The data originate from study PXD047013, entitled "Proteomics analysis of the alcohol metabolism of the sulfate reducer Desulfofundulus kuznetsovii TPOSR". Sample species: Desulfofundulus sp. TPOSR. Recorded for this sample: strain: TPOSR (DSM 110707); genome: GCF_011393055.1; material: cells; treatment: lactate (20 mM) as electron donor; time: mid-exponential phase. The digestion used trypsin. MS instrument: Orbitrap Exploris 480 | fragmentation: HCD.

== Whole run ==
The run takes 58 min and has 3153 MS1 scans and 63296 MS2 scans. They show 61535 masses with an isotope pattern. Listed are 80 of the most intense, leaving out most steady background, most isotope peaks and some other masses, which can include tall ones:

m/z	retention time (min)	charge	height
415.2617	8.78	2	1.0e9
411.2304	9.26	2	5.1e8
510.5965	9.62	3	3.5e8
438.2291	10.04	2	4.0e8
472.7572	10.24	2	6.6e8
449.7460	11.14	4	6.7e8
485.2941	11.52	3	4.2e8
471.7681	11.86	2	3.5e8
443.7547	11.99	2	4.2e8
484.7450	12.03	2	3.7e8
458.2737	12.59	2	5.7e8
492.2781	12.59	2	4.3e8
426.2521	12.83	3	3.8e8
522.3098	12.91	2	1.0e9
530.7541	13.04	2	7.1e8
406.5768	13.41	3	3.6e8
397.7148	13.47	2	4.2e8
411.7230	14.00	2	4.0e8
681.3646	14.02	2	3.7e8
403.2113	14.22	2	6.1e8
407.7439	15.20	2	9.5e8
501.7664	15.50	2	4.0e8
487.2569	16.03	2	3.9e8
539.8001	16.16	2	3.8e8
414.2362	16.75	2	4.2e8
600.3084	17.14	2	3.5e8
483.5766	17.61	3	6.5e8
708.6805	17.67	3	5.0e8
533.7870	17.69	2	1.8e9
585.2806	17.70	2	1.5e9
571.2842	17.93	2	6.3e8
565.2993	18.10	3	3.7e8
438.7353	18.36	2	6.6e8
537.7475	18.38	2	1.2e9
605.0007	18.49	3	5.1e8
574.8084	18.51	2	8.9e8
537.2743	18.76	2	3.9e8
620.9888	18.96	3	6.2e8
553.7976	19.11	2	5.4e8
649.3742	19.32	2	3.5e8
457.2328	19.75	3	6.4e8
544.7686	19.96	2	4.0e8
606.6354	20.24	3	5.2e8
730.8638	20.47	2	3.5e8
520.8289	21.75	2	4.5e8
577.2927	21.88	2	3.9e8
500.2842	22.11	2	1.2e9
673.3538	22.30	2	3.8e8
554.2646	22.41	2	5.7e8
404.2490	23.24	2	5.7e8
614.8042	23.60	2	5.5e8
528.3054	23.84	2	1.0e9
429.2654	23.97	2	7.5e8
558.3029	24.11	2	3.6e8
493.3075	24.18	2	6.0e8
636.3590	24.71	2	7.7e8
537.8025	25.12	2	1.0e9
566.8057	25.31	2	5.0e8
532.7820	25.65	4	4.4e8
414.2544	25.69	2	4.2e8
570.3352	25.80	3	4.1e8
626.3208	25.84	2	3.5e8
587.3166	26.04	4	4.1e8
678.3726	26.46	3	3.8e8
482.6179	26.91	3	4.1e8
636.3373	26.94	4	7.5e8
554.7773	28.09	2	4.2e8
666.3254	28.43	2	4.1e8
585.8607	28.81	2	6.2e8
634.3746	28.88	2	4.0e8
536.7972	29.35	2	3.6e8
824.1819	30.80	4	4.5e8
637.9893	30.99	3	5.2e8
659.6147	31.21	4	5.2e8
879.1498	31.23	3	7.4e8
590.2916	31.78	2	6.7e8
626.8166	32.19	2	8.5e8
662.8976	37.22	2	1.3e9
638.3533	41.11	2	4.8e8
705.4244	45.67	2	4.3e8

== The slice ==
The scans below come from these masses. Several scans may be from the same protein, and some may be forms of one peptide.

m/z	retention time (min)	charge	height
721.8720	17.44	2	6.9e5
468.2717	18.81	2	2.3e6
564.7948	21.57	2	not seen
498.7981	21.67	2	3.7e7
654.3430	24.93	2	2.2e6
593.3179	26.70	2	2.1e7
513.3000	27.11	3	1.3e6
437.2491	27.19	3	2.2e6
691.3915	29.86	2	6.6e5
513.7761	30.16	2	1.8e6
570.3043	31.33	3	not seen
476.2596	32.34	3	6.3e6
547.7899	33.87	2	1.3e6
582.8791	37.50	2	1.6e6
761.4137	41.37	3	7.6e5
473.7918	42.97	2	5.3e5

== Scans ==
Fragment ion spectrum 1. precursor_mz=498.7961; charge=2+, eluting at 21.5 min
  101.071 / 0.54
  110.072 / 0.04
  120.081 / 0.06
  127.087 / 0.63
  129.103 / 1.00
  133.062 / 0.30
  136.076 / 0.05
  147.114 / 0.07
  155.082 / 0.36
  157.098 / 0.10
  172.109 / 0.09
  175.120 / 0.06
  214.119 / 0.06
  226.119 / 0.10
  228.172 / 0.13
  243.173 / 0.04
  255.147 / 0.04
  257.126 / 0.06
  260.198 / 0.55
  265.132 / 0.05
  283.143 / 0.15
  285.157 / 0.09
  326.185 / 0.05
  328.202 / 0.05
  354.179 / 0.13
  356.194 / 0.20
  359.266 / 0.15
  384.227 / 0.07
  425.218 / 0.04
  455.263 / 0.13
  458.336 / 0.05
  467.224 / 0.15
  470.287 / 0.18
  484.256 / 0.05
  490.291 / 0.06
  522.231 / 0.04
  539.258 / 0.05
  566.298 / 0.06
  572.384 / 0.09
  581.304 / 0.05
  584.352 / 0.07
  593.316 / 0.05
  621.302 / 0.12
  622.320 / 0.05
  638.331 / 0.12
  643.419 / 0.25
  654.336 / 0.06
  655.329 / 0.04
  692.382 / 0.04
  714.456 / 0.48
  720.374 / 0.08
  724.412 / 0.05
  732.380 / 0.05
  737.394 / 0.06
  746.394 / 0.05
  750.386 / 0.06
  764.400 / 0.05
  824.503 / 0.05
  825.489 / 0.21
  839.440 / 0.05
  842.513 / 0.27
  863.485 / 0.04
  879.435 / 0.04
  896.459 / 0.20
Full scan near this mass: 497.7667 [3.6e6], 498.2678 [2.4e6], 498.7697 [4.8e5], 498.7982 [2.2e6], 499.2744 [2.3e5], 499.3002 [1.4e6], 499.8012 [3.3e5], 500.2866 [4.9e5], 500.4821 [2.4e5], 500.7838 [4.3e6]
Match: GPQAANVVKL, 99%
Protein: Cold shock protein (Beta-ribbon, CspA family) (SAMN02745219_00535, A0A1M6BYI1, Desulfofundulus thermosubterraneus)
Identified fragments:
101.071 immonium Q
127.087 a2
155.082 b2
214.119 int. NV
226.119 int. PQ
228.172 int. VK
243.173 y2-NH3
255.147 a3
257.126 int. AAN
260.198 y2
265.132 b3-H2O
283.143 b3
285.157 int. ANV
326.185 a4
354.179 b4
356.194 int. AANV
359.266 y3
384.227 int. ANVV
425.218 b5
458.336 y4
470.287 y9++
490.291 parent-NH3++
522.231 b6-NH3
539.258 b6
572.384 y5
581.304 int. PQAANV
621.302 b7-NH3
638.331 b7
643.419 y6
714.456 y7
720.374 b8-NH3
737.394 b8
825.489 y8-NH3
842.513 y8

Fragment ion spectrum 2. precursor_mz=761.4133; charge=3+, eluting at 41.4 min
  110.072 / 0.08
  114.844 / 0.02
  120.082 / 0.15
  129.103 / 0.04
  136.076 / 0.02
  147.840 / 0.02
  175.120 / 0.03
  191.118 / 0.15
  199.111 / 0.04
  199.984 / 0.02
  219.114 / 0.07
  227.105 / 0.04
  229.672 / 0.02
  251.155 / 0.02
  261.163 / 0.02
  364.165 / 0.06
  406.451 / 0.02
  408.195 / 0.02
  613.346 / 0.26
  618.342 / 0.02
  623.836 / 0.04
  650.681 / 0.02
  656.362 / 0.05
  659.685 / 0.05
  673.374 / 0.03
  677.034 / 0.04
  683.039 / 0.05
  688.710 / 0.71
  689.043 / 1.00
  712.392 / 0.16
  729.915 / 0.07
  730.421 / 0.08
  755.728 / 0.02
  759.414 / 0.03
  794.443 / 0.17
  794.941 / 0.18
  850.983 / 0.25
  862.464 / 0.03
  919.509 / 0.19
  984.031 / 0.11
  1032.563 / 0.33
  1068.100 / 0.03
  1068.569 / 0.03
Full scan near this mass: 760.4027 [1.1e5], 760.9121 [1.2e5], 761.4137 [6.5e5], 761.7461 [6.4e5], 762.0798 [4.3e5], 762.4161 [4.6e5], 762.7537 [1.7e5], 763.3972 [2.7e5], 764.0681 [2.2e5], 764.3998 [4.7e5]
Match: FAPEHLELVVRD[+14.0157]PFSWLGR, 65%; FAPEHLELVVR[+14.0157]DPFSWLGR, 20%
The site of the modification is ambiguous.
Protein: Histidinol dehydrogenase (hisD, A0A1M6IUS5, Desulfofundulus thermosubterraneus)
Identified fragments (best match):
110.072 immonium H
120.082 immonium F
175.120 y1
191.118 a2
219.114 b2
364.165 int. PEH
618.342 y5
623.836 y10++
656.362 y16+++
673.374 y11++
688.710 y17+++
689.043 y17+++ iso1
712.392 y18+++
729.915 y12++
730.421 y12++ iso1
755.728 parent-NH3+++
759.414 b13++
794.443 y13++
794.941 y13++ iso1
850.983 y14++
862.464 y7
919.509 y15++
984.031 y16++
1032.563 y17++
1068.100 y18++

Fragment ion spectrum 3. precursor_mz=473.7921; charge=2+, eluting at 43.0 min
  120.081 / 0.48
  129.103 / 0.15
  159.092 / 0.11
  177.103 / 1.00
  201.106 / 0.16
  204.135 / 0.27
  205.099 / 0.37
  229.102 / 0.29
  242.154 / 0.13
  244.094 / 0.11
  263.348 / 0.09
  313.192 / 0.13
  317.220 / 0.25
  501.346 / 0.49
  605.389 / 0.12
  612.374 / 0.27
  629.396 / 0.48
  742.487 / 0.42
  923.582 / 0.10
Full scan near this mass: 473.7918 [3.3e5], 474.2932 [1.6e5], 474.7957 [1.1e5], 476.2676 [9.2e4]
Match: GFLQALLGK, 99%
Protein: protein-tyrosine-phosphatase (GFC01_08155, A0A6N7IRP6, Desulfofundulus thermobenzoicus)
Identified fragments:
120.081 immonium F
129.103 y1-H2O
177.103 a2
204.135 y2
205.099 b2
242.154 int. LQ
317.220 y3
501.346 y5
612.374 y6-NH3
629.396 y6
742.487 y7

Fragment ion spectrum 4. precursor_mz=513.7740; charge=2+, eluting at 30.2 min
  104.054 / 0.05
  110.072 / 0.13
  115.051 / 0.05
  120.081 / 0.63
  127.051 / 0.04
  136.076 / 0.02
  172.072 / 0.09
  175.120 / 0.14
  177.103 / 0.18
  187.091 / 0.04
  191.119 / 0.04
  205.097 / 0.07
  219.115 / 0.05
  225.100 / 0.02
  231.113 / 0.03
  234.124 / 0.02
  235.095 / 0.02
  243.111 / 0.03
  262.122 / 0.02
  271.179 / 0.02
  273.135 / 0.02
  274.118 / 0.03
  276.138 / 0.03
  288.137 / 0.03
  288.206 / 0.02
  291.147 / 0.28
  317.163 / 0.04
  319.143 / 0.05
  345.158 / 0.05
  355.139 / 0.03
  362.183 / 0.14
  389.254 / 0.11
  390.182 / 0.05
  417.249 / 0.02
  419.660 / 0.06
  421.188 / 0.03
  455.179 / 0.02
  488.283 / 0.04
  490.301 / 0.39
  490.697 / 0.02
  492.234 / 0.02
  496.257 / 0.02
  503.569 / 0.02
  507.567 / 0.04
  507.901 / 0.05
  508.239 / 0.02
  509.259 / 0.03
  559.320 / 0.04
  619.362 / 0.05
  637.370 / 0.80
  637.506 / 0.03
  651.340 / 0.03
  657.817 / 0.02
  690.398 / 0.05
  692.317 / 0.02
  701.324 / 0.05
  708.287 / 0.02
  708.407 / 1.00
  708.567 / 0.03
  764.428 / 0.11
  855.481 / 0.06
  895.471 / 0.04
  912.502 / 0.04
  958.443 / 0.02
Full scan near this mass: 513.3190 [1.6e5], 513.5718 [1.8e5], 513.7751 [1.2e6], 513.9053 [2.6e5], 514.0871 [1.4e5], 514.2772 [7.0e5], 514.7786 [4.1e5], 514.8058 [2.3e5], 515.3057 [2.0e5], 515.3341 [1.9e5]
Match: no confident match

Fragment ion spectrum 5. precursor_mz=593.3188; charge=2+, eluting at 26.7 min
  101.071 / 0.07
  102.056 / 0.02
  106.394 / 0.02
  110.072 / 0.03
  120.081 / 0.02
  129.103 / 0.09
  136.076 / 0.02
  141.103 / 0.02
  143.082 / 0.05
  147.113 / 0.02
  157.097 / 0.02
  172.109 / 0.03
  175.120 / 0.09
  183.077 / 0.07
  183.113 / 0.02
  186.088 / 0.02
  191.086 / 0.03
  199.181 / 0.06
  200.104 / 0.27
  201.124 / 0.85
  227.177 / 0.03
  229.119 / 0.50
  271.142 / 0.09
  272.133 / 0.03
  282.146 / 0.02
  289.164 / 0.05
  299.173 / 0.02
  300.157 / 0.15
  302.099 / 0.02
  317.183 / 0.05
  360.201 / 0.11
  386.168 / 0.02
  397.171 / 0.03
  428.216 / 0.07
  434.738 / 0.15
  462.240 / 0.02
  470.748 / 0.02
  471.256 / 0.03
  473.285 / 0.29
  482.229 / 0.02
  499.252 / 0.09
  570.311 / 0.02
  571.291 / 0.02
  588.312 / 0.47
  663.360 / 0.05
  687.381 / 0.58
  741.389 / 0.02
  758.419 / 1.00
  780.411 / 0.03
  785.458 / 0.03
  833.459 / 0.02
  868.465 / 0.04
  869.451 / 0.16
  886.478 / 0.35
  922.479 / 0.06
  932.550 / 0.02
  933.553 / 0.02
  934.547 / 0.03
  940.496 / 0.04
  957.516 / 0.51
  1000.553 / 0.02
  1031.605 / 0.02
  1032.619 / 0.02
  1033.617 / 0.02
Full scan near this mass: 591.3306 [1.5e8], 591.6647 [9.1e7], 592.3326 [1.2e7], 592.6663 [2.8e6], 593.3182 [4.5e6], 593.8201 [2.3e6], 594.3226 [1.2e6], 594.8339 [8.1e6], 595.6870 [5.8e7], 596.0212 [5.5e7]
Match: DIAQAVDLANR, 99%
Protein: Histidinol dehydrogenase (hisD, A0A1M6IUS5, Desulfofundulus thermosubterraneus)
Identified fragments:
101.071 immonium Q
172.109 int. AQ-CO
175.120 y1
186.088 int. AN
200.104 int. AQ
201.124 a2
229.119 b2
271.142 int. AQA
272.133 y2-NH3
282.146 b3-H2O
289.164 y2
299.173 int. QAV
300.157 b3
360.201 y3
428.216 b4
434.738 y8-H2O++
470.748 y9-NH3++
471.256 a5
473.285 y4
482.229 b5-NH3
499.252 b5
571.291 y5-NH3
588.312 y5
687.381 y6
741.389 y7-NH3
758.419 y7
868.465 y8-H2O
869.451 y8-NH3
886.478 y8
940.496 y9-NH3
957.516 y9

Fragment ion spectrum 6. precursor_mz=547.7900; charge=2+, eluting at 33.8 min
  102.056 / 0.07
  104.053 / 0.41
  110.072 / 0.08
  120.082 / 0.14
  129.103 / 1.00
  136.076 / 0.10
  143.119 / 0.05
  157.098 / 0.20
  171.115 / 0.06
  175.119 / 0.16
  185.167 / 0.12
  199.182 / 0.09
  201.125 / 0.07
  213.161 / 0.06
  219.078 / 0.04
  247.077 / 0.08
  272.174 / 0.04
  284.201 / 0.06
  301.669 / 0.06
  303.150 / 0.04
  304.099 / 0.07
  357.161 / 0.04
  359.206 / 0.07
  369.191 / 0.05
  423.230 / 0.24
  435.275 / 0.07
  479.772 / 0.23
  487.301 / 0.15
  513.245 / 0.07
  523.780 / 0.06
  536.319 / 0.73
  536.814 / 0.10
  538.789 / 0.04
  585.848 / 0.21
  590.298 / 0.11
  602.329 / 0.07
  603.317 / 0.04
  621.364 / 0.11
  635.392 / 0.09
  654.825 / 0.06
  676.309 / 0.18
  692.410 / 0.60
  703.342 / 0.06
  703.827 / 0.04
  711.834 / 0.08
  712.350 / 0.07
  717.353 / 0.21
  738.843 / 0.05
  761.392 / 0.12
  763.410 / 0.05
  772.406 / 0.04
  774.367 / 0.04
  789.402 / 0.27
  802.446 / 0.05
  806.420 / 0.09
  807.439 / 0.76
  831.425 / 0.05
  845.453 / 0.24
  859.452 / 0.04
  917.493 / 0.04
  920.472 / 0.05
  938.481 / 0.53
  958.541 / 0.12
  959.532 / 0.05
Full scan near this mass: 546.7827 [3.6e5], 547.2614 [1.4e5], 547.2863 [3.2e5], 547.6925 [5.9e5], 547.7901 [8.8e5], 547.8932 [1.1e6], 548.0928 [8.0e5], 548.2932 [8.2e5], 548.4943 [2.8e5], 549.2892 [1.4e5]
Match: GVMDGVTFLR, 99%
Protein: NADPH-dependent glutamate synthase beta chain (SAMN02745219_00142, A0A1M6AGP7, Desulfofundulus thermosubterraneus)
Identified fragments:
104.053 immonium M
120.082 immonium F
129.103 a2
157.098 b2
175.119 y1
201.125 int. VT
247.077 int. MD
304.099 int. MDG
435.275 y3
536.319 y4
538.789 parent-H2O++
635.392 y5
692.410 y6
807.439 y7
920.472 b9
938.481 y8
Further peaks fit a co-eluting peptide: RPDGSYIKFDENAAVIIKDDKSPR [z=5] - y2 272.174, y3 359.206, b3 369.191, y4 487.301, b5 513.245, y5 602.329, b6 676.309, y6 717.353, y7 845.453, b8 917.493, y8 958.541

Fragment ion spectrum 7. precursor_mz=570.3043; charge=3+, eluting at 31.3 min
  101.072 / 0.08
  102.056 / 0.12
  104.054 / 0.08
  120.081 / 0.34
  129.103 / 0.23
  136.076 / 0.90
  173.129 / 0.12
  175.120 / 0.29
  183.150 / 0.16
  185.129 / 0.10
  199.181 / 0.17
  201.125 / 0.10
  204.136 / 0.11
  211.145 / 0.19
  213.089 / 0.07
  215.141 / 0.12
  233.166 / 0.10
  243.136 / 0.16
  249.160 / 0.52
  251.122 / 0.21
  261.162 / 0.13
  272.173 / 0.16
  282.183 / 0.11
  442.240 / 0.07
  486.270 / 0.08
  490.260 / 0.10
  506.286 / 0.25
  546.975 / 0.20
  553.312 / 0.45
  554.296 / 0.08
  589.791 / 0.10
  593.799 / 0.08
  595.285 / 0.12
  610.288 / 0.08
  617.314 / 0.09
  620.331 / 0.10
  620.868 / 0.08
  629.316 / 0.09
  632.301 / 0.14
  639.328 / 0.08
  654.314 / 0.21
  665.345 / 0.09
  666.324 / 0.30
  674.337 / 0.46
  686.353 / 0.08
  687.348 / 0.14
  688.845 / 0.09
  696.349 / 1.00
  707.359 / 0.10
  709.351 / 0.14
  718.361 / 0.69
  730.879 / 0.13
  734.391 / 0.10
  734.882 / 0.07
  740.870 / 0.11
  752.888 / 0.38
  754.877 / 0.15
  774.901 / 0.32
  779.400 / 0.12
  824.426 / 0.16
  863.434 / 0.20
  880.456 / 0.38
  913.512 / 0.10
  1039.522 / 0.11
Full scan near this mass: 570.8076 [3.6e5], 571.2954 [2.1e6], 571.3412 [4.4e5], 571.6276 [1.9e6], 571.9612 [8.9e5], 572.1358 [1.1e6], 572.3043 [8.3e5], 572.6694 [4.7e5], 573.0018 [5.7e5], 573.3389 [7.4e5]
Match: AGLPLAFSQGFNPHPR, 90%
Protein: Radical SAM-linked protein (SAMN02745219_01482, A0A1M6FIU3, Desulfofundulus thermosubterraneus)
Identified fragments:
101.072 a2
120.081 immonium F
175.120 y1
272.173 y2
506.286 y4
593.799 y10++
620.331 y5
629.316 y11++
734.391 y13++
824.426 y7
1039.522 y9

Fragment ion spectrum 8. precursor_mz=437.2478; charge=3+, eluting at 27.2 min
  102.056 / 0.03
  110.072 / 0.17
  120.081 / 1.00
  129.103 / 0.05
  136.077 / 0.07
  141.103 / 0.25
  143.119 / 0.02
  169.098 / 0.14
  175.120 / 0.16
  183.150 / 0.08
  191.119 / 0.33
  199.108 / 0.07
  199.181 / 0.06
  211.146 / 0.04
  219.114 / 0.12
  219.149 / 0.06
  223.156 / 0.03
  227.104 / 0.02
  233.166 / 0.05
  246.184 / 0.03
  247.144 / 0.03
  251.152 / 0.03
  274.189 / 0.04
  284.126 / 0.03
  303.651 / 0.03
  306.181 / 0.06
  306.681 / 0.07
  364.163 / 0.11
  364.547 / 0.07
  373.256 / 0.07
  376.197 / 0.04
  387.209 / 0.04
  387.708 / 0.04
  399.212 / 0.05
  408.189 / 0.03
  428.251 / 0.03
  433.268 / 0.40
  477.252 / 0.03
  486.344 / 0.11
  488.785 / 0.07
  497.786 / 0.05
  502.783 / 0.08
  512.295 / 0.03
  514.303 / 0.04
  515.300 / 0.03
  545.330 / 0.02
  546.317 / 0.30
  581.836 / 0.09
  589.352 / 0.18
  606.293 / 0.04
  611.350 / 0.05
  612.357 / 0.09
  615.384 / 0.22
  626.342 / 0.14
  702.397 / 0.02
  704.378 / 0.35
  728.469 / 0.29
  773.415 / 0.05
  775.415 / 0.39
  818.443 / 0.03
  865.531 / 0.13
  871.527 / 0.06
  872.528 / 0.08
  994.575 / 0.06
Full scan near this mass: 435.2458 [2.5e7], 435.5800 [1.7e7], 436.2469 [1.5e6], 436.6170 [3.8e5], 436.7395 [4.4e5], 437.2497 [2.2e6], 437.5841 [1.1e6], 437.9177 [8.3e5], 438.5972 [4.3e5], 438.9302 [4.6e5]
Match: FAPEHLELVVR, 99%
Protein: Histidinol dehydrogenase (hisD, A0A1M6IUS5, Desulfofundulus thermosubterraneus)
Identified fragments:
102.056 immonium E
110.072 immonium H
120.081 immonium F
141.103 int. AP-CO
169.098 int. AP
175.120 y1
191.119 a2
199.108 int. PE-CO
219.114 b2
223.156 int. HL-CO
227.104 int. PE
251.152 int. HL
274.189 y2
364.163 int. PEH
364.547 y9+++
373.256 y3
433.268 y7++
486.344 y4
488.785 y8-H2O++
497.786 y8++
546.317 y9++
581.836 y10++
606.293 int. PEHLE
615.384 y5
728.469 y6
865.531 y7
994.575 y8

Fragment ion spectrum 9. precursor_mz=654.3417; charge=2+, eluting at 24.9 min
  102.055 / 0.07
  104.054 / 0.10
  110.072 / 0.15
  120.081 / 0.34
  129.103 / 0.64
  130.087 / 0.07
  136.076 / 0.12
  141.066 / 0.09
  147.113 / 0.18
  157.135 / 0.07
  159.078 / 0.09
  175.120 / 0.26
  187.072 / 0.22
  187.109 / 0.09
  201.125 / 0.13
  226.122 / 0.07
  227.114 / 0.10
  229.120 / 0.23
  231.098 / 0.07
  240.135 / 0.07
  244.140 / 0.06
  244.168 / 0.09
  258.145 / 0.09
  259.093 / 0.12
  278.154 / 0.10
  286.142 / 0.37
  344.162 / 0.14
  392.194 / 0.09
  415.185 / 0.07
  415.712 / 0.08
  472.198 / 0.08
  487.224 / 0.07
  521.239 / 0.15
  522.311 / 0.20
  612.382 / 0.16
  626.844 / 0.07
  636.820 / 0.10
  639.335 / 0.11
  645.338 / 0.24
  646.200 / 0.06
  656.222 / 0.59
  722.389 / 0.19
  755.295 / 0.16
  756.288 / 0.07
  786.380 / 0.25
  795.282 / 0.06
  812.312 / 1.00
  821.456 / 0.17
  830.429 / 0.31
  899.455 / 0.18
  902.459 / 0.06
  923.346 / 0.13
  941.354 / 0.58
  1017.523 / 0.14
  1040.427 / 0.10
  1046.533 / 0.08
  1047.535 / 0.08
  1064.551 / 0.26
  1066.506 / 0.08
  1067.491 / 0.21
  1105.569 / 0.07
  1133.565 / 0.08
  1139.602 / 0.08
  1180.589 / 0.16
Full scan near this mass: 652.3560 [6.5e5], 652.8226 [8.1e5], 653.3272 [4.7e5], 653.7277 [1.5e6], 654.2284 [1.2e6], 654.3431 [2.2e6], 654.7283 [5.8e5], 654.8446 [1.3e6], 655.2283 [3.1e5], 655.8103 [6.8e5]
Match: SRNEVAEIFSR, 99%
Protein: Iron-sulfur cluster-binding protein (SAMN02745219_00336, A0A1M6B7J8, Desulfofundulus thermosubterraneus)
Identified fragments:
102.055 immonium E
120.081 immonium F
175.120 y1
227.114 b2-NH3
244.140 b2
392.194 y3-NH3
487.224 b4
522.311 y4
639.335 b6-H2O
645.338 parent-H2O++
722.389 y6
786.380 b7
821.456 y7
899.455 b8
1046.533 b9
1047.535 b9 iso1
1064.551 y9
1105.569 a10
1133.565 b10

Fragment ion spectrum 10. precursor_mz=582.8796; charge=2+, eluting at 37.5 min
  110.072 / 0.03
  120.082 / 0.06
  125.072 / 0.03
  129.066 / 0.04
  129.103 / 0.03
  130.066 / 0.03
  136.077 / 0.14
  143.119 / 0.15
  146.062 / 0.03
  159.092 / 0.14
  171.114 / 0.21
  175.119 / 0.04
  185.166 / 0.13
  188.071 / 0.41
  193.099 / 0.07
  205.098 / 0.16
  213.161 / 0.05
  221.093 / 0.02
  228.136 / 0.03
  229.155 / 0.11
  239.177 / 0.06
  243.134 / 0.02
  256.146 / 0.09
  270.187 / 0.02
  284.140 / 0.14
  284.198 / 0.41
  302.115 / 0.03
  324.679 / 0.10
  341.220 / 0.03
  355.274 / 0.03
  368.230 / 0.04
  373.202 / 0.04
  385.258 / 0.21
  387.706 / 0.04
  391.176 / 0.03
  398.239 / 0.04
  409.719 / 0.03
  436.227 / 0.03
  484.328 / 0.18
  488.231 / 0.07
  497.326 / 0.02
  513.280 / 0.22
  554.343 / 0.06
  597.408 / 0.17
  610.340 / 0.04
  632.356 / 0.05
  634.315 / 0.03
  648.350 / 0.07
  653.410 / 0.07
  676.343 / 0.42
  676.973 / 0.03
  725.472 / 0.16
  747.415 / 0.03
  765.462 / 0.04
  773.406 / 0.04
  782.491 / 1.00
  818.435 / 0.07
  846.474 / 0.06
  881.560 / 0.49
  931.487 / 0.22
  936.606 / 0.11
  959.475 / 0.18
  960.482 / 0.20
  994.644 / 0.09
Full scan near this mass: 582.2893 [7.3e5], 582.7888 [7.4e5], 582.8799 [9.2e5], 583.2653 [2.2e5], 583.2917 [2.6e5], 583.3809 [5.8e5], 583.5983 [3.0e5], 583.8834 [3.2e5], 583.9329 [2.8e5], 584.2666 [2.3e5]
Match: GLLVGQLVRPL, 99%
Protein: Histidinol dehydrogenase (hisD, A0A1M6IUS5, Desulfofundulus thermosubterraneus)
Identified fragments:
143.119 a2
171.114 b2
185.166 int. LV-CO
213.161 int. LV
229.155 y2
284.198 b3
341.220 int. QLV
368.230 y3-NH3
385.258 y3
398.239 int. LVGQ
484.328 y4
497.326 int. QLVR
597.408 y5
725.472 y6
765.462 y7-NH3
782.491 y7
881.560 y8
936.606 b9
994.644 y9

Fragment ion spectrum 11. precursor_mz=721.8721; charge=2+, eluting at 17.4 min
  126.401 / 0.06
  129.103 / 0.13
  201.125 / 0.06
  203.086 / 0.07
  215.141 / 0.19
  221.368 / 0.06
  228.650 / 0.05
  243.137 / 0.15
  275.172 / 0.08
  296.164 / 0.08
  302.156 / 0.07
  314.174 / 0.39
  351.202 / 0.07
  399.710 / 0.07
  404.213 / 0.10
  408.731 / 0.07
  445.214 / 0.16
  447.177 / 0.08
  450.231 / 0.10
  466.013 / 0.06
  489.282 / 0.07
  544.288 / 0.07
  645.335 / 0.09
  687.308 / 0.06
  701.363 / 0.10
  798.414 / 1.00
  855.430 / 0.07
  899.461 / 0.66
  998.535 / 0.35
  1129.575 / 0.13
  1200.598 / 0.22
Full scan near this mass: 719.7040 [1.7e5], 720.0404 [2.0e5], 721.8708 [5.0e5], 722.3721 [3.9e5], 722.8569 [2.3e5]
Match: EIAMVTPPDREGK, 99%
Protein: Histidinol dehydrogenase (hisD, A0A1M6IUS5, Desulfofundulus thermosubterraneus)
Identified fragments:
129.103 y1-H2O
201.125 int. VT
203.086 int. AM
215.141 a2
243.137 b2
296.164 b3-H2O
302.156 int. AMV
314.174 b3
399.710 y7++
445.214 b4
450.231 y8++
489.282 y4
544.288 b5
645.335 b6
701.363 y6
798.414 y7
899.461 y8
998.535 y9
1129.575 y10
1200.598 y11

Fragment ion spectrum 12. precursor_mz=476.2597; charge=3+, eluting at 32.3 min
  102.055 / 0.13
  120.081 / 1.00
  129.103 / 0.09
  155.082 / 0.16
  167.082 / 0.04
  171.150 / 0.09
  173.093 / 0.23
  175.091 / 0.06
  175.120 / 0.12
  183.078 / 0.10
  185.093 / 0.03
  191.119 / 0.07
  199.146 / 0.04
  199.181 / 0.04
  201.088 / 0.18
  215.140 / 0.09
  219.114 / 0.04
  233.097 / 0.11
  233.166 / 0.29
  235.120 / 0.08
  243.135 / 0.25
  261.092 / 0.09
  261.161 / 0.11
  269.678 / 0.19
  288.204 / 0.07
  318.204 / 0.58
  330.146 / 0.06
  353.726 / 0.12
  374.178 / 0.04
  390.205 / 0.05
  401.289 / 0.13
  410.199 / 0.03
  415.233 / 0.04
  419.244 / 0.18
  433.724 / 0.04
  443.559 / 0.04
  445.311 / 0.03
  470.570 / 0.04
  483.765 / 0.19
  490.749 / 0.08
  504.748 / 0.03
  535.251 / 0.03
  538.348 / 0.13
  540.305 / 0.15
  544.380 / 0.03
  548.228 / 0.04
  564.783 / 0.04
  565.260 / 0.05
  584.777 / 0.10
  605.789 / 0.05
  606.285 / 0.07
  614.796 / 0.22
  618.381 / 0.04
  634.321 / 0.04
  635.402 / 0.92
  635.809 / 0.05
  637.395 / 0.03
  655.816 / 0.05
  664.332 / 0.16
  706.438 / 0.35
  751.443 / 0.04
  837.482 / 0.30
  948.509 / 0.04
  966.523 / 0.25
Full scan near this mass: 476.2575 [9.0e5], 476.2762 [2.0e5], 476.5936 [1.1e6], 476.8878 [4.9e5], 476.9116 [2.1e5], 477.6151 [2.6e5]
Match: EAFLEMAPHIIR, 99%
Protein: Histidinol dehydrogenase (hisD, A0A1M6IUS5, Desulfofundulus thermosubterraneus)
Identified fragments:
102.055 a1
120.081 immonium F
173.093 a2
175.120 y1
183.078 b2-H2O
191.119 int. AF-CO
201.088 b2
215.140 int. LE-CO
219.114 int. AF
233.097 int. EM-CO
233.166 int. FL-CO
235.120 int. PH
243.135 int. LE
261.092 int. EM
261.161 int. FL
269.678 y4++
288.204 y2
318.204 y5++
330.146 b3-H2O
353.726 y6++
374.178 int. LEM
390.205 int. FLE
401.289 y3
419.244 y7++
483.765 y8++
538.348 y4
540.305 y9++
635.402 y5
706.438 y6
837.482 y7
948.509 y8-H2O
966.523 y8

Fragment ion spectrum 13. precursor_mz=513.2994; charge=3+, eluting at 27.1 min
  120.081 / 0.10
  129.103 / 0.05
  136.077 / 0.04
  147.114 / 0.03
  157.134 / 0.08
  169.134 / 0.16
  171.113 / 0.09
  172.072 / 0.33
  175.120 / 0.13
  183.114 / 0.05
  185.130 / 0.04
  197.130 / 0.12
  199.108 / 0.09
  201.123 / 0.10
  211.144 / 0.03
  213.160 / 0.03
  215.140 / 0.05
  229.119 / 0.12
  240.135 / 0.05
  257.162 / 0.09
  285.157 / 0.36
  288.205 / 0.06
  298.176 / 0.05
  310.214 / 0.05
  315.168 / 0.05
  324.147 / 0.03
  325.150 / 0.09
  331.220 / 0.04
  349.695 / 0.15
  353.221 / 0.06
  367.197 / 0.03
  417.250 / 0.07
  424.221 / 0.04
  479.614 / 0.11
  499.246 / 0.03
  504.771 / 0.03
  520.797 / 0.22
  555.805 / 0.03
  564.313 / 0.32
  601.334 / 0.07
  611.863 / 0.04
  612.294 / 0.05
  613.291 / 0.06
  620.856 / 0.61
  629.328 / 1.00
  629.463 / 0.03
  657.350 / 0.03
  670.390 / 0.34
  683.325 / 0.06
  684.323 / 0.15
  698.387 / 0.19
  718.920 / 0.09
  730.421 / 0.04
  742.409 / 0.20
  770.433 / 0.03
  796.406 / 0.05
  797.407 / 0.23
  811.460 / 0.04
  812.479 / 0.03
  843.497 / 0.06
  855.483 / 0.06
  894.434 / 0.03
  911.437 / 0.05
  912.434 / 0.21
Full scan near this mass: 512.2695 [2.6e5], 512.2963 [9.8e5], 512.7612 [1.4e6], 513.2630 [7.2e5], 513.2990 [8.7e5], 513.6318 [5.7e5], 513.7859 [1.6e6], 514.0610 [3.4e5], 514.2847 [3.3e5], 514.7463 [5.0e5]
Match: TPVLSPALAEVERR, 99%
Protein: protein-tyrosine-phosphatase (SAMN02745219_02309, A0A1M6IEX2, Desulfofundulus thermosubterraneus)
Identified fragments:
171.113 a2
175.120 y1
199.108 b2
298.176 b3
310.214 int. PVL
331.220 y2
353.221 int. PALA
479.614 y13+++
520.797 y9++
555.805 y10-NH3++
564.313 y10++
620.856 y11++
670.390 y12++
718.920 y13++

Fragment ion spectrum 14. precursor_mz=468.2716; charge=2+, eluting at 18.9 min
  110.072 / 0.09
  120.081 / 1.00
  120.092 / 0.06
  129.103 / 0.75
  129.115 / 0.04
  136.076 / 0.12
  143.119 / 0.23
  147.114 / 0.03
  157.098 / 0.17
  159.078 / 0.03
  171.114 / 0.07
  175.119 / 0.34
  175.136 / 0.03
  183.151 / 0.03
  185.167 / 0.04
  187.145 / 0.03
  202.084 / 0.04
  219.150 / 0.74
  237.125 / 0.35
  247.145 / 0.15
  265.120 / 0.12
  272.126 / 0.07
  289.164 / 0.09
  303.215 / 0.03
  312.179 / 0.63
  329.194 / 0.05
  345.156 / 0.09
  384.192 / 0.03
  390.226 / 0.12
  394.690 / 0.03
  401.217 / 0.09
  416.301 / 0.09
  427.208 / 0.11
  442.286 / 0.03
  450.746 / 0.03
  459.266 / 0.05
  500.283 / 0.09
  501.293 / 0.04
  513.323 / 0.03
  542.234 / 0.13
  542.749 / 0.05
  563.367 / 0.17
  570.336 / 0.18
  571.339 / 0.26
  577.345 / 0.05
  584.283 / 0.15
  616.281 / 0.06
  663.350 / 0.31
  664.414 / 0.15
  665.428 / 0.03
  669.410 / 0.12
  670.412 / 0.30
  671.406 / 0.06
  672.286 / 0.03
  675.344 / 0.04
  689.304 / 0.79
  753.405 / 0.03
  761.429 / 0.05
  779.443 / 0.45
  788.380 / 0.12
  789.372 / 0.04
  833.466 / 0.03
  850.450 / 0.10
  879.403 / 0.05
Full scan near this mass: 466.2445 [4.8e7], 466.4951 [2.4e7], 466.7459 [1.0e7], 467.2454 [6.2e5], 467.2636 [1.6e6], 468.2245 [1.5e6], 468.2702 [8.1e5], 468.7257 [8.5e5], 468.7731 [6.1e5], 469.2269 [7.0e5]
Match: GVDTFLKR, 99%
Protein: Histidinol dehydrogenase (hisD, A0A1M6IUS5, Desulfofundulus thermosubterraneus)
Identified fragments:
120.081 immonium F
129.103 a2
129.115 immonium R
157.098 b2
175.119 y1
272.126 b3
303.215 y2
390.226 y6++
416.301 y3
459.266 parent-H2O++
563.367 y4
664.414 y5
761.429 b7
779.443 y6

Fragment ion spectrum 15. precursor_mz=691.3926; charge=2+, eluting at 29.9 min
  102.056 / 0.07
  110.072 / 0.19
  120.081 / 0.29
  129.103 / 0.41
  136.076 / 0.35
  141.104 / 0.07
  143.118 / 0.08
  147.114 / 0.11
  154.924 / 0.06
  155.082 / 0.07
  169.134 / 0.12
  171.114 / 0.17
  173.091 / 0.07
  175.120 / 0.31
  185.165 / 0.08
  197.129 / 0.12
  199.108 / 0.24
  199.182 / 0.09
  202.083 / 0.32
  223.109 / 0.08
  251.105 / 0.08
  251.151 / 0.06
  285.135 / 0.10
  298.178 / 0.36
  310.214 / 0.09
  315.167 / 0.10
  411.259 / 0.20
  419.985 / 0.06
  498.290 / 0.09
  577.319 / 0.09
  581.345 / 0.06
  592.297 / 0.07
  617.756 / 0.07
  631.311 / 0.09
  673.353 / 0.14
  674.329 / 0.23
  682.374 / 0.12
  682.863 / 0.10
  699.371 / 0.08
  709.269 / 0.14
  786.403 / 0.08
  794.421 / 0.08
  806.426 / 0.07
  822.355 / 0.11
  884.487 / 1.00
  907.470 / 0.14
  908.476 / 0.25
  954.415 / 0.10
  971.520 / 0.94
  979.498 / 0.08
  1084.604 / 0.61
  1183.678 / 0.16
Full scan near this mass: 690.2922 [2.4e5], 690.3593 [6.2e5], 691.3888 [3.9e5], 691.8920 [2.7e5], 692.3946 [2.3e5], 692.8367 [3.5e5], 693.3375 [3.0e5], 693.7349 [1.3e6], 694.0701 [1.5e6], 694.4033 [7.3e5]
Relative to scan 13, the neutral mass is about 156.11 Da lighter. Recurring here: that scan's b2, b3 and y1.
Match: TPVLSPALAEVER, 90%
Protein: protein-tyrosine-phosphatase (SAMN02745219_02309, A0A1M6IEX2, Desulfofundulus thermosubterraneus)
Identified fragments:
102.056 immonium E
169.134 int. PV-CO
171.114 a2
175.120 y1
197.129 int. PV
199.108 b2
298.178 b3
310.214 int. PVL
411.259 b4
498.290 b5
699.371 y6-NH3
884.487 y8
971.520 y9
1084.604 y10
1183.678 y11

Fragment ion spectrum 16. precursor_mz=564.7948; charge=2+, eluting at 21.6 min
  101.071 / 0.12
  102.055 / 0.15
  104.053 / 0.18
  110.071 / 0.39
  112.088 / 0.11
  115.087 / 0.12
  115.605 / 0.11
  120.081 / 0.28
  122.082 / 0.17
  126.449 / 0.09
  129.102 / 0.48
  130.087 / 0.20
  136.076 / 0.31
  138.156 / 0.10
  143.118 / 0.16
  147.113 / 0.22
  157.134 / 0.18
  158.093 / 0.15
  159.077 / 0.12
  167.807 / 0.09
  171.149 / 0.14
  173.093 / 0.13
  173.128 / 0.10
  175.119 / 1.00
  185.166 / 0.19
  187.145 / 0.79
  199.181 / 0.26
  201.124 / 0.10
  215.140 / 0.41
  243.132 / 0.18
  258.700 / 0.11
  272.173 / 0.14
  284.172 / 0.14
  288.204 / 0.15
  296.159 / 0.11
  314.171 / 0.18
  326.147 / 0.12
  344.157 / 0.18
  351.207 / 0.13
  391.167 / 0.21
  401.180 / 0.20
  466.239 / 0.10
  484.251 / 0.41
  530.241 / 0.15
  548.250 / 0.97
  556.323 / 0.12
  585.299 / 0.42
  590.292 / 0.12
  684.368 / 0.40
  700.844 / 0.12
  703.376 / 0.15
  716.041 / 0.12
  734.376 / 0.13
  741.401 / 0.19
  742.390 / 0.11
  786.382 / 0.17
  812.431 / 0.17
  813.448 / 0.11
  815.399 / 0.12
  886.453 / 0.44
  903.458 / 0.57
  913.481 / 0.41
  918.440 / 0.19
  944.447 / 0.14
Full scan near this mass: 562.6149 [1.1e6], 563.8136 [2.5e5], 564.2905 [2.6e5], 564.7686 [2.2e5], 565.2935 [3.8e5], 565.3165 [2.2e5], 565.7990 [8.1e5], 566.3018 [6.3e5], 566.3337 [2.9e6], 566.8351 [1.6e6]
Against scan 11, the neutral mass is about 314.15 Da lighter. Shared peaks include scan 11's b2 and b3. Moved by the same mass: that scan's y7 to 484.251 (y4 here), y8 to 585.299 (y5 here), y9 to 684.368 (y6 here), y11 to 886.453 (y8 here).
Match: EIAMVTPPDR, 99%
Protein: Histidinol dehydrogenase (hisD, A0A1M6IUS5, Desulfofundulus thermosubterraneus)
Identified fragments:
102.055 a1
104.053 immonium M
112.088 immonium R-NH3
158.093 y1-NH3
175.119 y1
215.140 a2
243.132 b2
296.159 b3-H2O
314.171 b3
466.239 y4-H2O
484.251 y4
585.299 y5
684.368 y6
742.390 b7
815.399 y7
886.453 y8

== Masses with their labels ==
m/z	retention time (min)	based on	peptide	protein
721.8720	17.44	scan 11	EIAMVTPPDREGK	hisD
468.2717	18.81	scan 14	GVDTFLKR	hisD
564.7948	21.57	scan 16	EIAMVTPPDR	hisD
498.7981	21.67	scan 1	GPQAANVVKL	Cold shock protein (Beta-ribbon, CspA family) (A0A1M6BYI1)
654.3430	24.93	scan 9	SRNEVAEIFSR	Iron-sulfur cluster-binding protein (A0A1M6B7J8)
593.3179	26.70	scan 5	DIAQAVDLANR	hisD
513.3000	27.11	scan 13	TPVLSPALAEVERR	protein-tyrosine-phosphatase (A0A1M6IEX2)
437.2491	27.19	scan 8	FAPEHLELVVR	hisD
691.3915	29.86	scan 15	TPVLSPALAEVER	protein-tyrosine-phosphatase (A0A1M6IEX2)
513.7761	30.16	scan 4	not assigned	-
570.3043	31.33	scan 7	AGLPLAFSQGFNPHPR	Radical SAM-linked protein (A0A1M6FIU3)
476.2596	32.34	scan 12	EAFLEMAPHIIR	hisD
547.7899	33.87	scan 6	GVMDGVTFLR	NADPH-dependent glutamate synthase beta chain (A0A1M6AGP7)
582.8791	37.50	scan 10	GLLVGQLVRPL	hisD
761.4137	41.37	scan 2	FAPEHLELVVRD[+14.0157]PFSWLGR (site uncertain)	hisD
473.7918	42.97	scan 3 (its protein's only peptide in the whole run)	GFLQALLGK	protein-tyrosine-phosphatase (A0A6N7IRP6) (rests on one peptide)

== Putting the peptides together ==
- Scans 2, 5, 8, 10, 11, 12, 14 and 16: 8 peptides of Histidinol dehydrogenase (hisD, A0A1M6IUS5, Desulfofundulus thermosubterraneus). These scans cover residues 110-120, 152-164, 310-339, 380-387 and 396-407 of its 435 residues.
- Scans 13 and 15: 2 peptides of protein-tyrosine-phosphatase (SAMN02745219_02309, A0A1M6IEX2, Desulfofundulus thermosubterraneus). These scans cover residues 203-216 of its 263 residues.